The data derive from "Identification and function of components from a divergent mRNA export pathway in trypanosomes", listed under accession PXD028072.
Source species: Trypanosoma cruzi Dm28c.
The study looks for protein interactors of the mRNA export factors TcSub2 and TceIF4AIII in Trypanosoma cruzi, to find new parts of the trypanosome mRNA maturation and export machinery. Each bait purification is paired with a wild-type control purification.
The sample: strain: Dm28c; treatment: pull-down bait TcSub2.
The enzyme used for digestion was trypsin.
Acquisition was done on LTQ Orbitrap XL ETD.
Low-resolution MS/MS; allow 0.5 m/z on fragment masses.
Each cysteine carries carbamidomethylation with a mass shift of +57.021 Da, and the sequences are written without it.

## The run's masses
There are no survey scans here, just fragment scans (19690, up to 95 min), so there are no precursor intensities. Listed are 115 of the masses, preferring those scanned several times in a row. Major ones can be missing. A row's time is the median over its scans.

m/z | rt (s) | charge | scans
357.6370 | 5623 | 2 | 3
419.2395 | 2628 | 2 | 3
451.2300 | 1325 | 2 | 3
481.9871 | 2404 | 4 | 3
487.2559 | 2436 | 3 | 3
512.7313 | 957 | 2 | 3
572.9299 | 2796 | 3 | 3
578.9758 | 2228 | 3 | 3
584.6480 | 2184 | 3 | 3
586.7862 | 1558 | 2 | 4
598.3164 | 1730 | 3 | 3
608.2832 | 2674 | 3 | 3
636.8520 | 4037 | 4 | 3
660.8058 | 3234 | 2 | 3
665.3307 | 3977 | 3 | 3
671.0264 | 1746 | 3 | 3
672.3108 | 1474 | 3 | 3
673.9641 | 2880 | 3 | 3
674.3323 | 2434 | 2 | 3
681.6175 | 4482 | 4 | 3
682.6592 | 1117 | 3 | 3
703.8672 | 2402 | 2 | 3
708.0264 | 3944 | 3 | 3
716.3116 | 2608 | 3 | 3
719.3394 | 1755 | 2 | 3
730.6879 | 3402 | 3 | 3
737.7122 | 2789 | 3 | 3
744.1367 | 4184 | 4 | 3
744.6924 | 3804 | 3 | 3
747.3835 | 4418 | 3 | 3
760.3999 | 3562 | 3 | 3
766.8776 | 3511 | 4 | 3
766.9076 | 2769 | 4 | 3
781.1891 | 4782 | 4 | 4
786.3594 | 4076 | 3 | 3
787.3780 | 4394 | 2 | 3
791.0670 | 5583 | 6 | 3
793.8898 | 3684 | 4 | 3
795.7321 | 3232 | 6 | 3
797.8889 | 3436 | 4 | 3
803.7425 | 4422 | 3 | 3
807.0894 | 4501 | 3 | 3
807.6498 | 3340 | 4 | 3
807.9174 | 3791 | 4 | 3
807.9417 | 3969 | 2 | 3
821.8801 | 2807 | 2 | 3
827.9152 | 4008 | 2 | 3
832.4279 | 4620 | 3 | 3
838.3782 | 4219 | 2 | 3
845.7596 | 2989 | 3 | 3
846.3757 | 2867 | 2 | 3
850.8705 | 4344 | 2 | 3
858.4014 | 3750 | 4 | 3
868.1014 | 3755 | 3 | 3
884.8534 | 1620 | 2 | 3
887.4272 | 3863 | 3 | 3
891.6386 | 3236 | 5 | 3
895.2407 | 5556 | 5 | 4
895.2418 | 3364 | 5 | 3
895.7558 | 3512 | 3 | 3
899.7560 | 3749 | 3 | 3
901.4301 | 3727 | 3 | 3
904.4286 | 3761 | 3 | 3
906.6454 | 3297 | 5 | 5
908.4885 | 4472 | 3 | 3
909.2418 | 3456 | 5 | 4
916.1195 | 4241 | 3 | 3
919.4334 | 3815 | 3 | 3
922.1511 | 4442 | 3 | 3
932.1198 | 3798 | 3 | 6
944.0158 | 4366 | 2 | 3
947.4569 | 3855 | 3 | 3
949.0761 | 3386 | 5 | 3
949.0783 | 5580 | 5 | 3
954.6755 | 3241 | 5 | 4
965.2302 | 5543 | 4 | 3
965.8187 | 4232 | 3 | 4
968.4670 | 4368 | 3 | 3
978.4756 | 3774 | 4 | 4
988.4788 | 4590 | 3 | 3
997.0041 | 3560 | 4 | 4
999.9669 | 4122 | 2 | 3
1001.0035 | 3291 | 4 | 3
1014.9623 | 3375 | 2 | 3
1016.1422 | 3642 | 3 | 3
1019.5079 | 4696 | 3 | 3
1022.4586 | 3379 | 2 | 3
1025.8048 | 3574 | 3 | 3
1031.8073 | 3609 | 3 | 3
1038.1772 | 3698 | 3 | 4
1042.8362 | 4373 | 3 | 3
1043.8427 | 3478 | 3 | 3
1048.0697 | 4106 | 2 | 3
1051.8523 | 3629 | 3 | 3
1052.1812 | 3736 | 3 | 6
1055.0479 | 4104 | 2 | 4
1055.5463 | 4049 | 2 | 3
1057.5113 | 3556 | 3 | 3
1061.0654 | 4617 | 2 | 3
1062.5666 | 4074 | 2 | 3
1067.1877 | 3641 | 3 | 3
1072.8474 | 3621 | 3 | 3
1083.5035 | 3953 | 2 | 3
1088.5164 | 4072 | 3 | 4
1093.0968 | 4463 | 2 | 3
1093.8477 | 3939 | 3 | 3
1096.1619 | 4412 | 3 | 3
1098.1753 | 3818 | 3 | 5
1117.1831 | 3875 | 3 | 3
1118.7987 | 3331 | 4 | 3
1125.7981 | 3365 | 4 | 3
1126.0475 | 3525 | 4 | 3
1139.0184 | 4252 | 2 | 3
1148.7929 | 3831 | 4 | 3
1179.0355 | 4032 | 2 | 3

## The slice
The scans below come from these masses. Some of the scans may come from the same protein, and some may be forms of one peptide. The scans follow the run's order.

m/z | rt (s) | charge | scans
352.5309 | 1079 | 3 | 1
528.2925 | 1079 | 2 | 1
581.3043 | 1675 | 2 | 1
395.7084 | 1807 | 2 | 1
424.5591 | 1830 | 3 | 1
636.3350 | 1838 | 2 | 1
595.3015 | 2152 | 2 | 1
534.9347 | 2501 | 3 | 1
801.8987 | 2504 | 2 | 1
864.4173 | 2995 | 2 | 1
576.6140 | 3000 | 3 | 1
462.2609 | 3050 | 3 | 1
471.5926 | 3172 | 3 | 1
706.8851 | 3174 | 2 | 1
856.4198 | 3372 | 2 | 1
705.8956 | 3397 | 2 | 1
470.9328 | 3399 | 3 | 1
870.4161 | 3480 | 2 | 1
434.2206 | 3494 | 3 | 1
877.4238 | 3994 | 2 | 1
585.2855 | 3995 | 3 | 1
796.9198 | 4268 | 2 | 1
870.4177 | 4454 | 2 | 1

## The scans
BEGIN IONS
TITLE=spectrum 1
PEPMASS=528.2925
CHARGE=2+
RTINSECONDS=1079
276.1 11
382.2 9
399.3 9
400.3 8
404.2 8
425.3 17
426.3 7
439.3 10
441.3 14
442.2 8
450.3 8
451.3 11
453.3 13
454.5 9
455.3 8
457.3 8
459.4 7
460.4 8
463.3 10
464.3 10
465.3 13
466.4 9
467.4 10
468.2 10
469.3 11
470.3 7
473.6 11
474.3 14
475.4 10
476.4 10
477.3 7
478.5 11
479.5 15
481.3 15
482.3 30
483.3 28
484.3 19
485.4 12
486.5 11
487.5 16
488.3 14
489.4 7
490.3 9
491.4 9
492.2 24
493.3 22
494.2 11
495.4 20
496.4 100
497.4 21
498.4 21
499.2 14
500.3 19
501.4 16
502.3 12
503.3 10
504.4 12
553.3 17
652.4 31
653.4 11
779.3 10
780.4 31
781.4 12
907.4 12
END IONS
Call: M(+15.99)KQVQHIR
Confidence: 90%
Alternatives: none
Source protein: cAMP-dependent protein kinase catalytic subunit 2 (ECC02_001295, A0A7J6YFK8)
Explained peaks: 276.1 -> b2, 404.2 -> b3, 425.3 -> y3, 553.3 -> y4, 652.4 -> y5, 653.4 -> y5 M+1, 780.4 -> y6, 781.4 -> y6 M+1

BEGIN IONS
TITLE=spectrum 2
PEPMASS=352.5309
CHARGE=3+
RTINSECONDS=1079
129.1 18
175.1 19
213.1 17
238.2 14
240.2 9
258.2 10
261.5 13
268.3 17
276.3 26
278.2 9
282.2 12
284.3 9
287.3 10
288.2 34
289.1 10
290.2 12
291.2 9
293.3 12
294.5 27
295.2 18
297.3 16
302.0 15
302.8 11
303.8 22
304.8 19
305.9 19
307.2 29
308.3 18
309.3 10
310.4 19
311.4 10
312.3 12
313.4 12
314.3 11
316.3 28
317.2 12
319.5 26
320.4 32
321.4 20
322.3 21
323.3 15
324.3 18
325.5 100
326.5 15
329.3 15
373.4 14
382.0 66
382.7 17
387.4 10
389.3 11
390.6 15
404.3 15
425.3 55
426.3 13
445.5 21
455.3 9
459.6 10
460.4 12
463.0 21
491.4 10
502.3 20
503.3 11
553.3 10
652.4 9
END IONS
The same neutral mass as scan 1, at another charge and at about the same time. Recurring here: scan 1's b2, b3, y3, y4 and y5.
Call: M(+15.99)KQVQHIR
Confidence: 99%
Alternatives: none
Source protein: cAMP-dependent protein kinase catalytic subunit 2 (ECC02_001295, A0A7J6YFK8)
Explained peaks: 175.1 -> y1, 276.3 -> b2, 288.2 -> y2, 316.3 -> b5(2+), 404.3 -> b3, 425.3 -> y3, 426.3 -> y3 M+1, 553.3 -> y4, 652.4 -> y5

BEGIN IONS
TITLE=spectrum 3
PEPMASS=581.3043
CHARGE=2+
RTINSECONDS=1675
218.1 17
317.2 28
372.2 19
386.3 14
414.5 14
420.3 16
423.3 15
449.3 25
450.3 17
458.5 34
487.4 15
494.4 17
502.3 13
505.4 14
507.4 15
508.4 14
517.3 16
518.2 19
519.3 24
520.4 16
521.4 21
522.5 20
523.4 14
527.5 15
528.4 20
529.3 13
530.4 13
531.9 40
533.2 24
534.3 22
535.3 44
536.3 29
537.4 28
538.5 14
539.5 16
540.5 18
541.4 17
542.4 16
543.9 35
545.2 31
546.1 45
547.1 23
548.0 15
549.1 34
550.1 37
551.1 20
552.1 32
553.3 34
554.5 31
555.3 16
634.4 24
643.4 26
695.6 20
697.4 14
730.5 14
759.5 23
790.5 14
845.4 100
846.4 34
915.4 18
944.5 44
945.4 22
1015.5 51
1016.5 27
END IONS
Call: SAGRFPNDVAK
Confidence: 99%
Alternatives: none
Source protein: cAMP-dependent protein kinase catalytic subunit 2 (ECC02_001295, A0A7J6YFK8)
Explained peaks: 218.1 -> y2, 317.2 -> y3, 372.2 -> b4, 502.3 -> y9(2+) or b5-NH3, 519.3 -> b5, 546.1 -> y5, 643.4 -> y6, 730.5 -> b7, 790.5 -> y7, 845.4 -> b8, 846.4 -> b8 M+1, 944.5 -> b9, 945.4 -> b9 M+1, 1015.5 -> b10, 1016.5 -> b10 M+1

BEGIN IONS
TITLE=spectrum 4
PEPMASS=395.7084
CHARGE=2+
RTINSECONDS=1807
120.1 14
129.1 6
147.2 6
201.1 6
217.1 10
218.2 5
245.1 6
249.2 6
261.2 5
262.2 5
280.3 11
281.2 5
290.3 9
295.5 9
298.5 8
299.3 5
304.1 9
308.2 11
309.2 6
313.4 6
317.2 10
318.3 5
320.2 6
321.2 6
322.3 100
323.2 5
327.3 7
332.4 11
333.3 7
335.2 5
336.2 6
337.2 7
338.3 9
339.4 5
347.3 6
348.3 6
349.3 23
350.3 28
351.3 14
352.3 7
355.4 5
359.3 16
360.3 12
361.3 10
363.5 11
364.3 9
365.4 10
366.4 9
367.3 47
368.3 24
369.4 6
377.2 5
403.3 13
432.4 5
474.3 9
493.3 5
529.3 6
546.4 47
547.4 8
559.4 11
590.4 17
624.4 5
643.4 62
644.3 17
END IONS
Against scan 3, the neutral mass is about 371.19 Da lighter. Recurring here: scan 3's y2, y3, y5 and y6. Moved by the same mass: scan 3's b7 to 359.3 (b3 here), b8 to 474.3 (b4 here).
Call: FPNDVAK
Confidence: 95%
Alternatives: none
Source protein: cAMP-dependent protein kinase catalytic subunit 2 (ECC02_001295, A0A7J6YFK8)
Explained peaks: 129.1 -> y1-H2O, 147.2 -> y1, 201.1 -> y2-NH3, 217.1 -> a2, 218.2 -> y2, 245.1 -> b2, 317.2 -> y3, 322.3 -> y6(2+), 359.3 -> b3, 432.4 -> y4, 474.3 -> b4, 529.3 -> y5-NH3, 546.4 -> y5, 547.4 -> y5 M+1, 643.4 -> y6

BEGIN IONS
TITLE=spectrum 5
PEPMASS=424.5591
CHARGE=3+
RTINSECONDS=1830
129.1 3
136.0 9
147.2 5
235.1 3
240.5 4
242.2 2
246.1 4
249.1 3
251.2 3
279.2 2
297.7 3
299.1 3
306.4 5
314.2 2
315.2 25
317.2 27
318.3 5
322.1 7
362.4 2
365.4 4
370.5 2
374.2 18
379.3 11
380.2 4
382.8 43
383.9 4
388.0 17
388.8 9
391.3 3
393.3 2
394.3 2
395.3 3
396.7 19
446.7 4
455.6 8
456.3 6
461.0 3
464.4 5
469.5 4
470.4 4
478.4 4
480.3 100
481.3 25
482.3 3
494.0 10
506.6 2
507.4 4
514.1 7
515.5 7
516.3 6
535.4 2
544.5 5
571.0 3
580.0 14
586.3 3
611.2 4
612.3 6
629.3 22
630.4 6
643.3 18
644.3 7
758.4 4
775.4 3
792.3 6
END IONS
Call: LKGTNDYYAVK
Confidence: 99%
Alternatives: none
Source protein: cAMP-dependent protein kinase catalytic subunit 2 (ECC02_001295, A0A7J6YFK8)
Explained peaks: 129.1 -> y1-H2O, 136.0 -> Y immonium, 147.2 -> y1, 242.2 -> b2, 246.1 -> y2, 315.2 -> b6(2+), 317.2 -> y3, 396.7 -> b7(2+), 480.3 -> y4, 481.3 -> y4 M+1, 580.0 -> y10(2+), 629.3 -> b6, 630.4 -> b6 M+1, 643.3 -> y5, 644.3 -> y5 M+1, 758.4 -> y6, 792.3 -> b7

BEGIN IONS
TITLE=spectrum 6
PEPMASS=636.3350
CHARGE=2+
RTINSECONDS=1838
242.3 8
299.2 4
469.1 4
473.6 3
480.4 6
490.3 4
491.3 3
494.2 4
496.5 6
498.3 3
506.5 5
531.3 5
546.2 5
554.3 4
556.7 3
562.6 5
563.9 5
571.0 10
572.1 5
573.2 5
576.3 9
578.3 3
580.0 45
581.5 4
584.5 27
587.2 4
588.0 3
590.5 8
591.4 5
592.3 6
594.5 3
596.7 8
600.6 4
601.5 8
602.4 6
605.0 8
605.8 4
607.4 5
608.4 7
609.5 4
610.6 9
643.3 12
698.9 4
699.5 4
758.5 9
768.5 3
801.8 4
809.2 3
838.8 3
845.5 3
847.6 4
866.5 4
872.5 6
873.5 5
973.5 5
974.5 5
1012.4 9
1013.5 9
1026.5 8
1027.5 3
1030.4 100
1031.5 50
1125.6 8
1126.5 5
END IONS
Same neutral mass as scan 5, in a different charge state and at about the same time. Shared peaks include that scan's b2, y4, y5, y6 and y10(2+).
Call: LKGTNDYYAVK
Confidence: 99%
Alternatives: none
Source protein: cAMP-dependent protein kinase catalytic subunit 2 (ECC02_001295, A0A7J6YFK8)
Explained peaks: 242.3 -> b2, 480.4 -> y4, 571.0 -> y10-H2O(2+), 580.0 -> y10(2+), 643.3 -> y5, 758.5 -> y6, 872.5 -> y7, 973.5 -> y8, 1013.5 -> y9-NH3, 1026.5 -> b9, 1027.5 -> b9 M+1, 1030.4 -> y9, 1031.5 -> y9 M+1, 1125.6 -> b10, 1126.5 -> b10 M+1

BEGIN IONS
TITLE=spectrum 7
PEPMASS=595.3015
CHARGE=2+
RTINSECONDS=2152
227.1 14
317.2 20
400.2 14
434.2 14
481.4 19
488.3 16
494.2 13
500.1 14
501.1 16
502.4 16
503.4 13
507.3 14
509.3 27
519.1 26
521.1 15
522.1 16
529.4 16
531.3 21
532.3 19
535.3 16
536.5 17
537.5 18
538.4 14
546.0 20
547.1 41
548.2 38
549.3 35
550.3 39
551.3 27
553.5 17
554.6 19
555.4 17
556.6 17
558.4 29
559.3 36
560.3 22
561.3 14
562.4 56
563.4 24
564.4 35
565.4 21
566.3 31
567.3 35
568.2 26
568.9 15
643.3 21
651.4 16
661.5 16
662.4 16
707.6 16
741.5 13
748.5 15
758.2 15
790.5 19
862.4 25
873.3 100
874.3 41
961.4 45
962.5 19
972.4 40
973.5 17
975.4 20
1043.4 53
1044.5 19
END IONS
Compared with scan 3, this peptide measures about 27.99 Da heavier. Recurring here: scan 3's y3, y6 and y7. Shifted by that mass: that scan's b4 to 400.2, b5 to 547.1, b7 to 758.2, b8 to 873.3, b9 to 972.4.
Call: S(+27.99)AGRFPNDVAK
Confidence: 65%
Alternatives: (+27.99)-SAGRFPNDVAK (20%)
The doubt is over which residue is modified.
Source protein: cAMP-dependent protein kinase catalytic subunit 2 (ECC02_001295, A0A7J6YFK8)
Explained peaks, taking the likeliest candidate: 317.2 -> y3, 400.2 -> b4, 502.4 -> y9(2+), 547.1 -> b5, 643.3 -> y6, 758.2 -> b7, 790.5 -> y7, 873.3 -> b8, 874.3 -> b8 M+1, 972.4 -> b9, 973.5 -> b9 M+1, 1043.4 -> b10, 1044.5 -> b10 M+1

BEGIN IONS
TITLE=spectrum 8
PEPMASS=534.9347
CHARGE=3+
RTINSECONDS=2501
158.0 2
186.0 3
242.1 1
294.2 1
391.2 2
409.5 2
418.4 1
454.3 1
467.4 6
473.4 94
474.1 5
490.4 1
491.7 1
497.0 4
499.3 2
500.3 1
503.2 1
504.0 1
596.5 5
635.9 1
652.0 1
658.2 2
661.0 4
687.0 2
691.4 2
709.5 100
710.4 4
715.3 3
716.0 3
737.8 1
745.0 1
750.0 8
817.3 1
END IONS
Call: NAPEFVKPDASNWK
Confidence: 99%
Alternatives: none
Source protein: cAMP-dependent protein kinase catalytic subunit 2 (ECC02_001295, A0A7J6YFK8)
Explained peaks: 186.0 -> b2, 409.5 -> y7(2+), 473.4 -> y8(2+), 497.0 -> y13(3+), 596.5 -> y10(2+), 658.2 -> b6, 661.0 -> y11(2+), 709.5 -> y12(2+)

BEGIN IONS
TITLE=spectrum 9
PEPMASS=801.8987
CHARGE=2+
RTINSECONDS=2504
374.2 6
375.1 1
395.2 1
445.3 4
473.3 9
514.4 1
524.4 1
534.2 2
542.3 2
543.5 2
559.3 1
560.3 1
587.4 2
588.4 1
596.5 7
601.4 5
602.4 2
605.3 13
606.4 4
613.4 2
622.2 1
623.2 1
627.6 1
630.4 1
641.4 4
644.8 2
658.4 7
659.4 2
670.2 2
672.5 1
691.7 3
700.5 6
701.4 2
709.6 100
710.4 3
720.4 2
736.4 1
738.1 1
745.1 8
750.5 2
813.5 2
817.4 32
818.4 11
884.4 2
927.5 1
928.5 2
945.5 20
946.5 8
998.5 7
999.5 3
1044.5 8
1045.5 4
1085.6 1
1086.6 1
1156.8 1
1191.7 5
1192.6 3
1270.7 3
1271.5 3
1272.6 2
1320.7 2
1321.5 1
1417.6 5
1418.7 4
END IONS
The same neutral mass as scan 8, in a different charge state and at about the same time. Recurring here: scan 8's b6, y8(2+), y10(2+) and y12(2+).
Call: NAPEFVKPDASNWK
Confidence: 99%
Alternatives: none
Source protein: cAMP-dependent protein kinase catalytic subunit 2 (ECC02_001295, A0A7J6YFK8)
Explained peaks: 473.3 -> y8(2+), 534.2 -> y4, 542.3 -> b5-NH3, 596.5 -> y10(2+), 605.3 -> y5, 606.4 -> y5 M+1, 641.4 -> b6-NH3, 658.4 -> b6, 659.4 -> b6 M+1, 700.5 -> y12-H2O(2+), 709.6 -> y12(2+), 745.1 -> y13(2+), 817.4 -> y7, 818.4 -> y7 M+1, 928.5 -> y8-NH3, 945.5 -> y8, 946.5 -> y8 M+1, 998.5 -> b9, 999.5 -> b9 M+1, 1044.5 -> y9, 1045.5 -> y9 M+1, 1191.7 -> y10, 1192.6 -> y10 M+1, 1270.7 -> b12, 1417.6 -> y12, 1418.7 -> y12 M+1

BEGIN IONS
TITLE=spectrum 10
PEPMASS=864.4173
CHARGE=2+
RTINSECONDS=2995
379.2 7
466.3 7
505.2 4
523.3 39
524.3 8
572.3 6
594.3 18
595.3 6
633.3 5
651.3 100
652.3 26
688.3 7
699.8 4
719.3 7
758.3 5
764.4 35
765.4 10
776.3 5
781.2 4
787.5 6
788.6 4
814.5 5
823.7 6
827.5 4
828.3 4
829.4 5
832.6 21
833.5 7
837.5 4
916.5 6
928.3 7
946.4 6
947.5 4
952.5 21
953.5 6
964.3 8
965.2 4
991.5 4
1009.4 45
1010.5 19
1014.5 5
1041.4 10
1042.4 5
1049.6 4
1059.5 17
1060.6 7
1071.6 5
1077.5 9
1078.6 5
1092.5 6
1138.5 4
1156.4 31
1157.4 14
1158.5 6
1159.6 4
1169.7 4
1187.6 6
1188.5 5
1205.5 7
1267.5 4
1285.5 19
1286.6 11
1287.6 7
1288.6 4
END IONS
Call: LTDLEM(+15.99)GSTLGAGSFGR
Confidence: 99%
Alternatives: none
Source protein: cAMP-dependent protein kinase catalytic subunit 2 (ECC02_001295, A0A7J6YFK8)
Explained peaks: 379.2 -> y3, 466.3 -> y4, 523.3 -> y5, 524.3 -> y5 M+1, 572.3 -> b5, 594.3 -> y6, 595.3 -> y6 M+1, 633.3 -> y7-H2O, 651.3 -> y7, 652.3 -> y7 M+1, 699.8 -> y14(2+), 719.3 -> b6, 758.3 -> b7-H2O, 764.4 -> y8, 765.4 -> y8 M+1, 776.3 -> b7, 946.4 -> b9-H2O, 947.5 -> b9-H2O M+1, 952.5 -> y10, 953.5 -> y10 M+1, 964.3 -> b9, 965.2 -> b9 M+1, 991.5 -> y11-H2O, 1009.4 -> y11, 1010.5 -> y11 M+1, 1059.5 -> b10-H2O, 1060.6 -> b10-H2O M+1, 1077.5 -> b10, 1078.6 -> b10 M+1, 1138.5 -> y12-H2O, 1156.4 -> y12, 1157.4 -> y12 M+1, 1187.6 -> b12-H2O, 1188.5 -> b12-H2O M+1, 1205.5 -> b12, 1267.5 -> y13-H2O, 1285.5 -> y13, 1286.6 -> y13 M+1

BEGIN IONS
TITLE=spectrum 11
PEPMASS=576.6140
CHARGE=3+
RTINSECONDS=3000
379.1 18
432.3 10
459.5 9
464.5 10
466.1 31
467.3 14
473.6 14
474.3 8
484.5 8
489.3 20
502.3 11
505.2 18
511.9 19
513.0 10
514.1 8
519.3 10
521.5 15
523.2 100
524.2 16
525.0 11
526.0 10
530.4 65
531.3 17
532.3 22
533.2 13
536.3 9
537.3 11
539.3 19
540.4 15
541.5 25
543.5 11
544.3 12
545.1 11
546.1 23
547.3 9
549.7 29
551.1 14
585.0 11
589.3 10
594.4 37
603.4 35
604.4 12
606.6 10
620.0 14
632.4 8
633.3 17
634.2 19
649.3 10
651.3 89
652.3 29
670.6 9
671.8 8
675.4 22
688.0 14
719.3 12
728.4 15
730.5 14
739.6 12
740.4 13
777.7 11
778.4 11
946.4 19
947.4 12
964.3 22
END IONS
The same neutral mass as scan 10, at another charge and at about the same time. The peaks in common include that scan's b6, b9, y3, y4, y5 and y7.
Call: LTDLEM(+15.99)GSTLGAGSFGR
Confidence: 90%
Alternatives: none
Source protein: cAMP-dependent protein kinase catalytic subunit 2 (ECC02_001295, A0A7J6YFK8)
Explained peaks: 379.1 -> y3, 432.3 -> b8(2+), 466.1 -> y4, 505.2 -> y11(2+) or y5-H2O, 523.2 -> y5, 524.2 -> y5 M+1, 530.4 -> b10-H2O(2+), 539.3 -> b10(2+), 594.4 -> y6 or b12-H2O(2+), 603.4 -> b12(2+), 634.2 -> y7-NH3 or y13-H2O(2+), 651.3 -> y7, 652.3 -> y7 M+1, 675.4 -> b14(2+), 719.3 -> b6, 964.3 -> b9

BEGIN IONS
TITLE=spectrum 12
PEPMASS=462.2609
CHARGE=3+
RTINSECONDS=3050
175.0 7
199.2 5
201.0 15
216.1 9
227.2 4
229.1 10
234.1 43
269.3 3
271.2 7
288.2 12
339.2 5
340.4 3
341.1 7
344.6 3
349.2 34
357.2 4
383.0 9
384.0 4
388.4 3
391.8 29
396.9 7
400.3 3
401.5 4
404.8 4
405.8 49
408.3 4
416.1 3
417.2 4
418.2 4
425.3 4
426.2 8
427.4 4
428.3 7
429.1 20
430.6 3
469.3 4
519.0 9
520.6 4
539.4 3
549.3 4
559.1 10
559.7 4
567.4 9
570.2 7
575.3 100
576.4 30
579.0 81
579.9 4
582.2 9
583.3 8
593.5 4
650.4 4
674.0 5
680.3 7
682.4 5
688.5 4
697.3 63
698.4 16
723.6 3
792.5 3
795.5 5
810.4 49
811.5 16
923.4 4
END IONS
Call: DLKPENLLLDSK
Confidence: 99%
Alternatives: none
Source protein: cAMP-dependent protein kinase catalytic subunit 2 (ECC02_001295, A0A7J6YFK8)
Explained peaks: 216.1 -> y2-H2O, 229.1 -> b2, 234.1 -> y2, 288.2 -> y5(2+), 339.2 -> b3-H2O, 349.2 -> y3 or b6(2+), 357.2 -> b3, 405.8 -> b7(2+), 426.2 -> a4, 519.0 -> b9(2+), 567.4 -> b10-H2O(2+), 575.3 -> y5, 579.0 -> y10(2+), 688.5 -> y6, 697.3 -> b6, 698.4 -> b6 M+1, 810.4 -> b7, 811.5 -> b7 M+1, 923.4 -> b8

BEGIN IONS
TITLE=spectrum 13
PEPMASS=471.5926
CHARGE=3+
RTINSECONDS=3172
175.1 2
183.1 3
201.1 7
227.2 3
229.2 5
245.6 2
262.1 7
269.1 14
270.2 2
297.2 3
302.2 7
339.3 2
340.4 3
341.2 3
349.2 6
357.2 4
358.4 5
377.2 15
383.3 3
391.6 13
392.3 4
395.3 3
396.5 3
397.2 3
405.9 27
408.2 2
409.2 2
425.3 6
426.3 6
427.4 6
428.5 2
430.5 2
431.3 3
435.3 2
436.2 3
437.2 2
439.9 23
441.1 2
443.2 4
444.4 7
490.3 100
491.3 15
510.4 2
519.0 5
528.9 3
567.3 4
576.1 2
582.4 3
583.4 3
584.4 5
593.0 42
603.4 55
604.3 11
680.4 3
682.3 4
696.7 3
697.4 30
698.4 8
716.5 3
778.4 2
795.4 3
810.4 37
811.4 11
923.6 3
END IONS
Compared with scan 12, the neutral mass is about 28.00 Da heavier. Recurring here: that scan's b2, b3, b6, b7, b7(2+) and b8. Shifted by that mass, divided by the ion's charge: that scan's y2 to 262.1, y5 to 603.4, y6 to 716.5, y10(2+) to 593.0.
Call: DLKPENLLLDS(+27.99)K
Confidence: 90%
Alternatives: none
Source protein: cAMP-dependent protein kinase catalytic subunit 2 (ECC02_001295, A0A7J6YFK8)
Explained peaks: 201.1 -> a2, 229.2 -> b2, 262.1 -> y2, 339.3 -> b3-H2O, 349.2 -> b6(2+), 357.2 -> b3, 377.2 -> y3, 405.9 -> b7(2+), 436.2 -> b4-H2O, 490.3 -> y4, 491.3 -> y4 M+1, 528.9 -> y9(2+), 593.0 -> y10(2+), 603.4 -> y5, 604.3 -> y5 M+1, 697.4 -> b6, 698.4 -> b6 M+1, 716.5 -> y6, 810.4 -> b7, 811.4 -> b7 M+1, 923.6 -> b8

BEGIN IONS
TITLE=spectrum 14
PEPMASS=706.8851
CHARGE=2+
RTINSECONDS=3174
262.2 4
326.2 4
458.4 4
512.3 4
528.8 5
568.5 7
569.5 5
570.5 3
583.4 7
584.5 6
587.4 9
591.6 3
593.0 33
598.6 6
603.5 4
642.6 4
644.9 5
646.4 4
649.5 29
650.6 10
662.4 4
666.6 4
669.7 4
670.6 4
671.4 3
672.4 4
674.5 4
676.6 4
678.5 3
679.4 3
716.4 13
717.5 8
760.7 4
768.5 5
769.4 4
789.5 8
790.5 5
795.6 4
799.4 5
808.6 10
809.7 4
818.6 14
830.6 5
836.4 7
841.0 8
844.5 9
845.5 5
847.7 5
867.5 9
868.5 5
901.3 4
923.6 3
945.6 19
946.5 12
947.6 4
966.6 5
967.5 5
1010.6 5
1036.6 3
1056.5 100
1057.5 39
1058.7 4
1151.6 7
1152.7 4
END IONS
Same neutral mass as scan 13, in a different charge state and at about the same time. The peaks in common include that scan's b8, y2, y5, y6 and y10(2+).
Call: DLKPENLLLDS(+27.99)K
Confidence: 90%
Alternatives: none
Source protein: cAMP-dependent protein kinase catalytic subunit 2 (ECC02_001295, A0A7J6YFK8)
Explained peaks: 262.2 -> y2, 583.4 -> b5, 593.0 -> y10(2+), 603.5 -> y5, 649.5 -> y11(2+), 679.4 -> b6-H2O, 716.4 -> y6, 717.5 -> y6 M+1, 923.6 -> b8, 1036.6 -> b9, 1056.5 -> y9, 1057.5 -> y9 M+1, 1151.6 -> b10, 1152.7 -> b10 M+1

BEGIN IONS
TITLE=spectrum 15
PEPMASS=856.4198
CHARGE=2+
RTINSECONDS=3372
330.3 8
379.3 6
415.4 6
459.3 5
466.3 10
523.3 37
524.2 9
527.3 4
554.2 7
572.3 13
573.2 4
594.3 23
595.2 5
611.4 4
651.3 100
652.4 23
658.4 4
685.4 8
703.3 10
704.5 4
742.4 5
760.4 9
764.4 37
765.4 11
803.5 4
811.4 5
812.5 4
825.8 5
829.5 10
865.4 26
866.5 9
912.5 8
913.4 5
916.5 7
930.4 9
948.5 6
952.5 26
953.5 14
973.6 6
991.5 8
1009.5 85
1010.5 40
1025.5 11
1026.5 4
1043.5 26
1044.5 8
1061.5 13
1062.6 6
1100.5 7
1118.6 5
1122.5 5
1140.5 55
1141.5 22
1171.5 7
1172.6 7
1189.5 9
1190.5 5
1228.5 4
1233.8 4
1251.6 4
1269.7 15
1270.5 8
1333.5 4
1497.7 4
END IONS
Compared with scan 10, the neutral mass is about 15.99 Da lighter. Shared peaks include that scan's y3, y4, y5, y6, y7, y8, y10 and y11. Shifted by that mass: scan 10's b6 to 703.3, b7 to 760.4, b9 to 948.5, b10 to 1061.5, b12 to 1189.5.
Call: LTDLEMGSTLGAGSFGR
Confidence: 99%
Alternatives: none
Source protein: cAMP-dependent protein kinase catalytic subunit 2 (ECC02_001295, A0A7J6YFK8)
Explained peaks: 330.3 -> b3, 379.3 -> y3, 415.4 -> a4, 466.3 -> y4, 523.3 -> y5, 524.2 -> y5 M+1, 554.2 -> b5-H2O, 572.3 -> b5, 573.2 -> b5 M+1, 594.3 -> y6, 595.2 -> y6 M+1, 651.3 -> y7, 652.4 -> y7 M+1, 685.4 -> b6-H2O, 703.3 -> b6, 742.4 -> b7-H2O, 760.4 -> b7, 764.4 -> y8, 765.4 -> y8 M+1, 829.5 -> b8-H2O, 865.4 -> y9, 866.5 -> y9 M+1, 930.4 -> b9-H2O, 948.5 -> b9, 952.5 -> y10, 953.5 -> y10 M+1, 991.5 -> y11-H2O, 1009.5 -> y11, 1010.5 -> y11 M+1, 1043.5 -> b10-H2O, 1044.5 -> b10-H2O M+1, 1061.5 -> b10, 1062.6 -> b10 M+1, 1100.5 -> b11-H2O, 1118.6 -> b11, 1122.5 -> y12-H2O, 1140.5 -> y12, 1141.5 -> y12 M+1, 1171.5 -> b12-H2O, 1189.5 -> b12, 1190.5 -> b12 M+1, 1251.6 -> y13-H2O, 1269.7 -> y13, 1270.5 -> y13 M+1, 1333.5 -> b14, 1497.7 -> y15

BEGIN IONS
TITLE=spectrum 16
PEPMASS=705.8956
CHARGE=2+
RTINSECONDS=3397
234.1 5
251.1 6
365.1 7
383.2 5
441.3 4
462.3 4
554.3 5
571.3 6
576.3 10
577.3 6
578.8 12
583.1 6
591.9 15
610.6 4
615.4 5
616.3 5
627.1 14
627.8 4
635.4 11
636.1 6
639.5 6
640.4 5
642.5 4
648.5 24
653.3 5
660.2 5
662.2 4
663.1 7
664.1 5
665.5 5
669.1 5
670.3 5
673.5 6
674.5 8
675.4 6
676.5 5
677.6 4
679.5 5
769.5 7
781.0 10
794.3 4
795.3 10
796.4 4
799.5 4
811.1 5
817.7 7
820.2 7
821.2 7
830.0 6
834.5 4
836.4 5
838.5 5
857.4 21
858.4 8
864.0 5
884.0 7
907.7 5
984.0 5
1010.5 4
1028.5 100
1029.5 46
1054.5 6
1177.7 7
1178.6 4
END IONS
Against scan 12, this peptide measures about 26.02 Da heavier. Shared peaks include that scan's y2 and y10(2+). Shifted by that mass: that scan's b3 to 383.2, b7 to 836.4.
Call: (+26.02)-DLKPENLLLDSK
Confidence: 65%
Alternatives: none
Source protein: cAMP-dependent protein kinase catalytic subunit 2 (ECC02_001295, A0A7J6YFK8), if the peptide is right
Explained peaks: 234.1 -> y2, 365.1 -> b3-H2O, 383.2 -> b3, 578.8 -> y10(2+), 635.4 -> y11(2+), 836.4 -> b7, 1010.5 -> y9-H2O, 1028.5 -> y9, 1029.5 -> y9 M+1, 1177.7 -> b10, 1178.6 -> b10 M+1

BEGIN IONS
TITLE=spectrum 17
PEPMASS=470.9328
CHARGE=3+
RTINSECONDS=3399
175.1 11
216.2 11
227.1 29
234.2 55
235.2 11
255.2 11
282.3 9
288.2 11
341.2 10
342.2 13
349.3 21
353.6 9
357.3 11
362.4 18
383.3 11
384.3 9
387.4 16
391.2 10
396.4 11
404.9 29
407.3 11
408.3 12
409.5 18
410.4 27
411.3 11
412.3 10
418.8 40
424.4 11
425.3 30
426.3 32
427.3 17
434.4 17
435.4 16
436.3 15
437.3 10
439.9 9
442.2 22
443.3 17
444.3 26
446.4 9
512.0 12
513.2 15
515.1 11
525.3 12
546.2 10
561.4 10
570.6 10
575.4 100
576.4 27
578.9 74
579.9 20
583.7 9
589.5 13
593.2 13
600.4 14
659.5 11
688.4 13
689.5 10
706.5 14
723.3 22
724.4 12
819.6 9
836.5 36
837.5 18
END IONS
Compared with scan 12, this peptide measures about 26.02 Da heavier. The peaks in common include scan 12's y2, y5, y6 and y10(2+). Moved by the same mass, divided by the ion's charge: scan 12's b2 to 255.2, b3 to 383.3, b6 to 723.3, b7 to 836.5, b7(2+) to 418.8.
Call: (+26.02)-DLKPENLLLDSK
Confidence: 80%
Alternatives: none
Source protein: cAMP-dependent protein kinase catalytic subunit 2 (ECC02_001295, A0A7J6YFK8), if the peptide is right
Explained peaks: 216.2 -> y2-H2O, 227.1 -> a2, 234.2 -> y2, 255.2 -> b2, 349.3 -> y3, 362.4 -> b6(2+), 383.3 -> b3, 418.8 -> b7(2+), 575.4 -> y5, 576.4 -> y5 M+1, 578.9 -> y10(2+), 589.5 -> b10(2+), 688.4 -> y6, 723.3 -> b6, 724.4 -> b6 M+1, 836.5 -> b7, 837.5 -> b7 M+1

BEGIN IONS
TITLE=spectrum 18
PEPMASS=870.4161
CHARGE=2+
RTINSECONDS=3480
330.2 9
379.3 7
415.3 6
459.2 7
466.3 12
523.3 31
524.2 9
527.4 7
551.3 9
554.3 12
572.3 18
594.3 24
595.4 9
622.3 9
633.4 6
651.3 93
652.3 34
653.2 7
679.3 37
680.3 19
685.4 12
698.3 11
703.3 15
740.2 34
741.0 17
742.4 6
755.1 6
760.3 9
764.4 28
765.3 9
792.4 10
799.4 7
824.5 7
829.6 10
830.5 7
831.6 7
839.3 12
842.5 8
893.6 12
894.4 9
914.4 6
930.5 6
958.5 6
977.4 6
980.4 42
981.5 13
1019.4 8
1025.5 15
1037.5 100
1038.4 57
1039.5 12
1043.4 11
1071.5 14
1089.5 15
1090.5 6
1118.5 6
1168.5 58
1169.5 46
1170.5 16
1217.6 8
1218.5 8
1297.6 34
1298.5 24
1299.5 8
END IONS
Relative to scan 15, the neutral mass is about 27.99 Da heavier. Shared peaks include that scan's b6, b7, y3, y4, y5, y6, y7 and y8. Shifted by that mass: that scan's b10 to 1089.5, b12 to 1217.6, y9 to 893.6, y10 to 980.4, y11 to 1037.5.
Call: LTDLEMGST(+27.99)LGAGSFGR
Confidence: 85%
Alternatives: none
Source protein: cAMP-dependent protein kinase catalytic subunit 2 (ECC02_001295, A0A7J6YFK8)
Explained peaks: 330.2 -> b3, 379.3 -> y3, 415.3 -> a4, 466.3 -> y4, 523.3 -> y5, 524.2 -> y5 M+1, 554.3 -> b5-H2O, 572.3 -> b5, 594.3 -> y6, 595.4 -> y6 M+1, 633.4 -> y7-H2O, 651.3 -> y7, 652.3 -> y7 M+1, 685.4 -> b6-H2O, 703.3 -> b6, 742.4 -> b7-H2O, 760.3 -> b7, 764.4 -> y8, 765.3 -> y8 M+1, 893.6 -> y9, 958.5 -> b9-H2O, 980.4 -> y10, 981.5 -> y10 M+1, 1019.4 -> y11-H2O, 1037.5 -> y11, 1038.4 -> y11 M+1, 1071.5 -> b10-H2O, 1089.5 -> b10, 1090.5 -> b10 M+1, 1118.5 -> a11, 1168.5 -> y12, 1169.5 -> y12 M+1, 1217.6 -> b12, 1297.6 -> y13, 1298.5 -> y13 M+1

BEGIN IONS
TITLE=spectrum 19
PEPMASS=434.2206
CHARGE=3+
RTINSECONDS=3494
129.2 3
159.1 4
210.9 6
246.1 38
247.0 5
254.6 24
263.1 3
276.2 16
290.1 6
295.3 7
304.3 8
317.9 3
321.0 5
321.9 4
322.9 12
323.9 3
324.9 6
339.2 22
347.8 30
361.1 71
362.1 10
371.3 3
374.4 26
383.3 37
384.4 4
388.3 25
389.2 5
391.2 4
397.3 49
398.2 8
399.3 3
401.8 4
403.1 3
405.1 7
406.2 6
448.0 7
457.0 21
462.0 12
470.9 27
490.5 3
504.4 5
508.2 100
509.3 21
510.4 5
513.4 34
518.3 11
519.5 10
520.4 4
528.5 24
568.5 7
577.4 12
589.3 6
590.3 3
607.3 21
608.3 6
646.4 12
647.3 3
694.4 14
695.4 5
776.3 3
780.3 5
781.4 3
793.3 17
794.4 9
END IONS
Call: FKFPSWFDAR
Confidence: 99%
Alternatives: none
Source protein: cAMP-dependent protein kinase catalytic subunit 2 (ECC02_001295, A0A7J6YFK8)
Explained peaks: 159.1 -> W immonium, 246.1 -> y2, 254.6 -> y4(2+), 276.2 -> b2, 304.3 -> b5(2+), 347.8 -> y5(2+), 361.1 -> y3, 362.1 -> y3 M+1, 388.3 -> b6-H2O(2+), 391.2 -> y6(2+), 397.3 -> b6(2+), 470.9 -> b7(2+), 508.2 -> y4, 509.3 -> y4 M+1, 513.4 -> y8(2+), 528.5 -> b8(2+), 577.4 -> y9(2+), 589.3 -> b5-H2O, 607.3 -> b5, 608.3 -> b5 M+1, 694.4 -> y5, 695.4 -> y5 M+1, 776.3 -> b6-NH3, 793.3 -> b6, 794.4 -> b6 M+1

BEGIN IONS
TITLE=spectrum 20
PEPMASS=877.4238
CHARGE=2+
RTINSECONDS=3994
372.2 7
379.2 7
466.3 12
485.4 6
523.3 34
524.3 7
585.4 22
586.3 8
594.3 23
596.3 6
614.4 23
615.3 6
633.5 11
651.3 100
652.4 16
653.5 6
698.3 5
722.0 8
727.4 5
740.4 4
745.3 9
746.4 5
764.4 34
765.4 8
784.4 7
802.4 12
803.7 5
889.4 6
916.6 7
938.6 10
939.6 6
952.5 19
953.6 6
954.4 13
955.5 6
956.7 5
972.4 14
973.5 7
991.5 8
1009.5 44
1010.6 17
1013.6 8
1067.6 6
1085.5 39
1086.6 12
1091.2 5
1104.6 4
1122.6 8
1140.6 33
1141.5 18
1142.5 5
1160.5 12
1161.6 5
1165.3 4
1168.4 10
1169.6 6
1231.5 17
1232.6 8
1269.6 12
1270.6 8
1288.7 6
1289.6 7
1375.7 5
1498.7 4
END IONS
Relative to scan 15, this peptide measures about 42.01 Da heavier. The peaks in common include that scan's y5, y6, y7, y8, y10, y11, y12 and y13. Shifted by that mass: that scan's b3 to 372.2, b5 to 614.4, b6 to 745.3, b7 to 802.4, b11 to 1160.5.
Call: (+42.01)-LTDLEMGSTLGAGSFGR
Confidence: 85%
Alternatives: none
Source protein: cAMP-dependent protein kinase catalytic subunit 2 (ECC02_001295, A0A7J6YFK8)
Explained peaks: 372.2 -> b3, 379.2 -> y3, 466.3 -> y4, 485.4 -> b4, 523.3 -> y5, 524.3 -> y5 M+1, 594.3 -> y6, 596.3 -> b5-H2O, 614.4 -> b5, 615.3 -> b5 M+1, 651.3 -> y7, 652.4 -> y7 M+1, 727.4 -> b6-H2O, 745.3 -> b6, 764.4 -> y8, 765.4 -> y8 M+1, 784.4 -> b7-H2O, 802.4 -> b7, 889.4 -> b8, 952.5 -> y10, 953.6 -> y10 M+1, 972.4 -> b9-H2O, 991.5 -> y11-H2O, 1009.5 -> y11, 1010.6 -> y11 M+1, 1085.5 -> b10-H2O, 1086.6 -> b10-H2O M+1, 1122.6 -> y12-H2O, 1140.6 -> y12, 1141.5 -> y12 M+1, 1160.5 -> b11, 1161.6 -> b11 M+1, 1231.5 -> b12, 1232.6 -> b12 M+1, 1269.6 -> y13, 1288.7 -> b13, 1375.7 -> b14

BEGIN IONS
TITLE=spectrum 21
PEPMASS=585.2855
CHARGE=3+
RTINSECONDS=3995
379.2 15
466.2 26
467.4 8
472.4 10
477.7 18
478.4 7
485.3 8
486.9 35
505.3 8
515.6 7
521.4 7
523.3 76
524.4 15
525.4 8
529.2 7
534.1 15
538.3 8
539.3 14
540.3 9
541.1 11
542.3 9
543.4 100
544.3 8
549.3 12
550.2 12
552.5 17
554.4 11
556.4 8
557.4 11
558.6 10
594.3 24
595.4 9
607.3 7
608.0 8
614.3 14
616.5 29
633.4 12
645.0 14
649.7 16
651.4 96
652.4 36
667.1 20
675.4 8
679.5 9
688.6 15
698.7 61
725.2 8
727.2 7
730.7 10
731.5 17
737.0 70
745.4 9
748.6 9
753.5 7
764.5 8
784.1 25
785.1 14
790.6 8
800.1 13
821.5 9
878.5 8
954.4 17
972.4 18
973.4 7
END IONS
Same neutral mass as scan 20, in a different charge state and at about the same time. The peaks in common include that scan's b5, b6, y3, y4, y5, y6, y7 and y8.
Call: (+42.01)-LTDLEMGSTLGAGSFGR
Confidence: 80%
Alternatives: none
Source protein: cAMP-dependent protein kinase catalytic subunit 2 (ECC02_001295, A0A7J6YFK8), if the peptide is right
Explained peaks: 379.2 -> y3, 466.2 -> y4, 485.3 -> b4, 486.9 -> b9-H2O(2+), 523.3 -> y5, 524.4 -> y5 M+1, 543.4 -> b10-H2O(2+), 552.5 -> b10(2+), 594.3 -> y6, 595.4 -> y6 M+1, 607.3 -> b12-H2O(2+), 614.3 -> b5, 616.5 -> b12(2+), 645.0 -> b13(2+), 651.4 -> y7, 652.4 -> y7 M+1, 679.5 -> b14-H2O(2+), 688.6 -> b14(2+), 745.4 -> b6, 764.5 -> y8, 790.6 -> b16(2+), 800.1 -> y16(2+), 972.4 -> b9-H2O, 973.4 -> b9-H2O M+1

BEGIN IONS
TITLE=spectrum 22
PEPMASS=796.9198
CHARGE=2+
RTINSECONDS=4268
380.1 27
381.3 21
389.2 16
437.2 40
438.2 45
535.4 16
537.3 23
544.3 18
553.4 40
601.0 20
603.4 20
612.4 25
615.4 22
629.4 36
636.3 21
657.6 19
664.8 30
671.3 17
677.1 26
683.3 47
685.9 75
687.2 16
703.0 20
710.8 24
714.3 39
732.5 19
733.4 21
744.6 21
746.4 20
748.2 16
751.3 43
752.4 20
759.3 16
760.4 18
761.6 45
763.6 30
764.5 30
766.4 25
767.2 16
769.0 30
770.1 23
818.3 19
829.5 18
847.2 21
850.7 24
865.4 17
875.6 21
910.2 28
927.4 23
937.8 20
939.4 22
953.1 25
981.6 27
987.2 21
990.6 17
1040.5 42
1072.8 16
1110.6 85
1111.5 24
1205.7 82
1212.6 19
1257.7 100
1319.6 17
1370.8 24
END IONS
Call: AVPLTATQQAEFIGF
Confidence: 99%
Alternatives: none
Source protein: a variant or close relative of cAMP-dependent protein kinase catalytic subunit 2 (ECC02_001295, A0A7J6YFK8)
Explained peaks: 535.4 -> b6-H2O, 553.4 -> b6, 612.4 -> y5, 636.3 -> b7-H2O, 683.3 -> y6, 939.4 -> y8, 981.6 -> b10, 1040.5 -> y9, 1110.6 -> b11, 1212.6 -> y11, 1257.7 -> b12, 1370.8 -> b13

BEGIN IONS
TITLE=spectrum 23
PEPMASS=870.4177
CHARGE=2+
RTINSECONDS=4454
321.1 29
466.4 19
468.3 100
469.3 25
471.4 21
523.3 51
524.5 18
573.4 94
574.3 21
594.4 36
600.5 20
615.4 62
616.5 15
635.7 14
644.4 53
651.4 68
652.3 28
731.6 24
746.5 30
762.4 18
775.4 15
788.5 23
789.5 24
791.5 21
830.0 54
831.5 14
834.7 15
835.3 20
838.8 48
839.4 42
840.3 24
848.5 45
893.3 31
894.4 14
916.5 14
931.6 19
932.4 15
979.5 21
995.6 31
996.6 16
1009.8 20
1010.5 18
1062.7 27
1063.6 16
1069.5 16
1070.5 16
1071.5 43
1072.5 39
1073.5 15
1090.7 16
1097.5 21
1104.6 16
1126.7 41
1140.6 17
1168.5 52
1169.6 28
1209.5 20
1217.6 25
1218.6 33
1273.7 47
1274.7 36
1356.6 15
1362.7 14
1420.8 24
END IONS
Same precursor as scan 18, but 16 min later. A modification may sit on another residue here, which would move the fragments between the two sites. The peaks in common include scan 18's b12, y4, y5, y6 and y7.
Call: (+27.99)-LTDLEMGSTLGAGSFGR
Confidence: 85%
Alternatives: none
Source protein: cAMP-dependent protein kinase catalytic subunit 2 (ECC02_001295, A0A7J6YFK8)
Explained peaks: 466.4 -> y4, 471.4 -> b4, 523.3 -> y5, 524.5 -> y5 M+1, 594.4 -> y6, 600.5 -> b5, 651.4 -> y7, 652.3 -> y7 M+1, 731.6 -> b6, 788.5 -> b7, 1009.8 -> y11, 1071.5 -> b10-H2O, 1140.6 -> y12, 1217.6 -> b12

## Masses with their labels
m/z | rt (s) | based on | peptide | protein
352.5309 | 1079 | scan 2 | M(+15.99)KQVQHIR | cAMP-dependent protein kinase catalytic subunit 2 (A0A7J6YFK8)
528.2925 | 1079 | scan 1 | M(+15.99)KQVQHIR | cAMP-dependent protein kinase catalytic subunit 2 (A0A7J6YFK8)
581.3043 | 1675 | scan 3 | SAGRFPNDVAK | cAMP-dependent protein kinase catalytic subunit 2 (A0A7J6YFK8)
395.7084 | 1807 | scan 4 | FPNDVAK | cAMP-dependent protein kinase catalytic subunit 2 (A0A7J6YFK8)
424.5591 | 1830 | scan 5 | LKGTNDYYAVK | cAMP-dependent protein kinase catalytic subunit 2 (A0A7J6YFK8)
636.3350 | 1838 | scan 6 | LKGTNDYYAVK | cAMP-dependent protein kinase catalytic subunit 2 (A0A7J6YFK8)
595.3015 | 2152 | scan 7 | S(+27.99)AGRFPNDVAK (site uncertain) | cAMP-dependent protein kinase catalytic subunit 2 (A0A7J6YFK8)
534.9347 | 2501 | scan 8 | NAPEFVKPDASNWK | cAMP-dependent protein kinase catalytic subunit 2 (A0A7J6YFK8)
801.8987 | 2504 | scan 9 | NAPEFVKPDASNWK | cAMP-dependent protein kinase catalytic subunit 2 (A0A7J6YFK8)
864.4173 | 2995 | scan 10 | LTDLEM(+15.99)GSTLGAGSFGR | cAMP-dependent protein kinase catalytic subunit 2 (A0A7J6YFK8)
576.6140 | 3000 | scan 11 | LTDLEM(+15.99)GSTLGAGSFGR | cAMP-dependent protein kinase catalytic subunit 2 (A0A7J6YFK8)
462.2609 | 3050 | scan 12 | DLKPENLLLDSK | cAMP-dependent protein kinase catalytic subunit 2 (A0A7J6YFK8)
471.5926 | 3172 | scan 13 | DLKPENLLLDS(+27.99)K | cAMP-dependent protein kinase catalytic subunit 2 (A0A7J6YFK8)
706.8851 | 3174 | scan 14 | DLKPENLLLDS(+27.99)K | cAMP-dependent protein kinase catalytic subunit 2 (A0A7J6YFK8)
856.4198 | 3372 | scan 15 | LTDLEMGSTLGAGSFGR | cAMP-dependent protein kinase catalytic subunit 2 (A0A7J6YFK8)
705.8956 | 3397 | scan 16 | (+26.02)-DLKPENLLLDSK (uncertain) | cAMP-dependent protein kinase catalytic subunit 2 (A0A7J6YFK8), if the peptide is right
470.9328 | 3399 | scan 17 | (+26.02)-DLKPENLLLDSK (uncertain) | cAMP-dependent protein kinase catalytic subunit 2 (A0A7J6YFK8), if the peptide is right
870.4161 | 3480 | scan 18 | LTDLEMGST(+27.99)LGAGSFGR | cAMP-dependent protein kinase catalytic subunit 2 (A0A7J6YFK8)
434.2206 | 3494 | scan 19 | FKFPSWFDAR | cAMP-dependent protein kinase catalytic subunit 2 (A0A7J6YFK8)
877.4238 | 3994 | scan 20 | (+42.01)-LTDLEMGSTLGAGSFGR | cAMP-dependent protein kinase catalytic subunit 2 (A0A7J6YFK8)
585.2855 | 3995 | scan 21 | (+42.01)-LTDLEMGSTLGAGSFGR (uncertain) | cAMP-dependent protein kinase catalytic subunit 2 (A0A7J6YFK8), if the peptide is right
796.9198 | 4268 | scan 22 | AVPLTATQQAEFIGF | a variant or close relative of cAMP-dependent protein kinase catalytic subunit 2 (A0A7J6YFK8)
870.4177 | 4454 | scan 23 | (+27.99)-LTDLEMGSTLGAGSFGR | cAMP-dependent protein kinase catalytic subunit 2 (A0A7J6YFK8)

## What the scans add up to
- Scans 1, 2, 3, 4, 5, 6, 7, 8, 9, 10, 11, 12, 13, 14, 15, 18, 19, 20, 22 and 23: 9 peptides of cAMP-dependent protein kinase catalytic subunit 2 (ECC02_001295, A0A7J6YFK8) or of its close relatives. Scans 16, 17 and 21 may belong here too.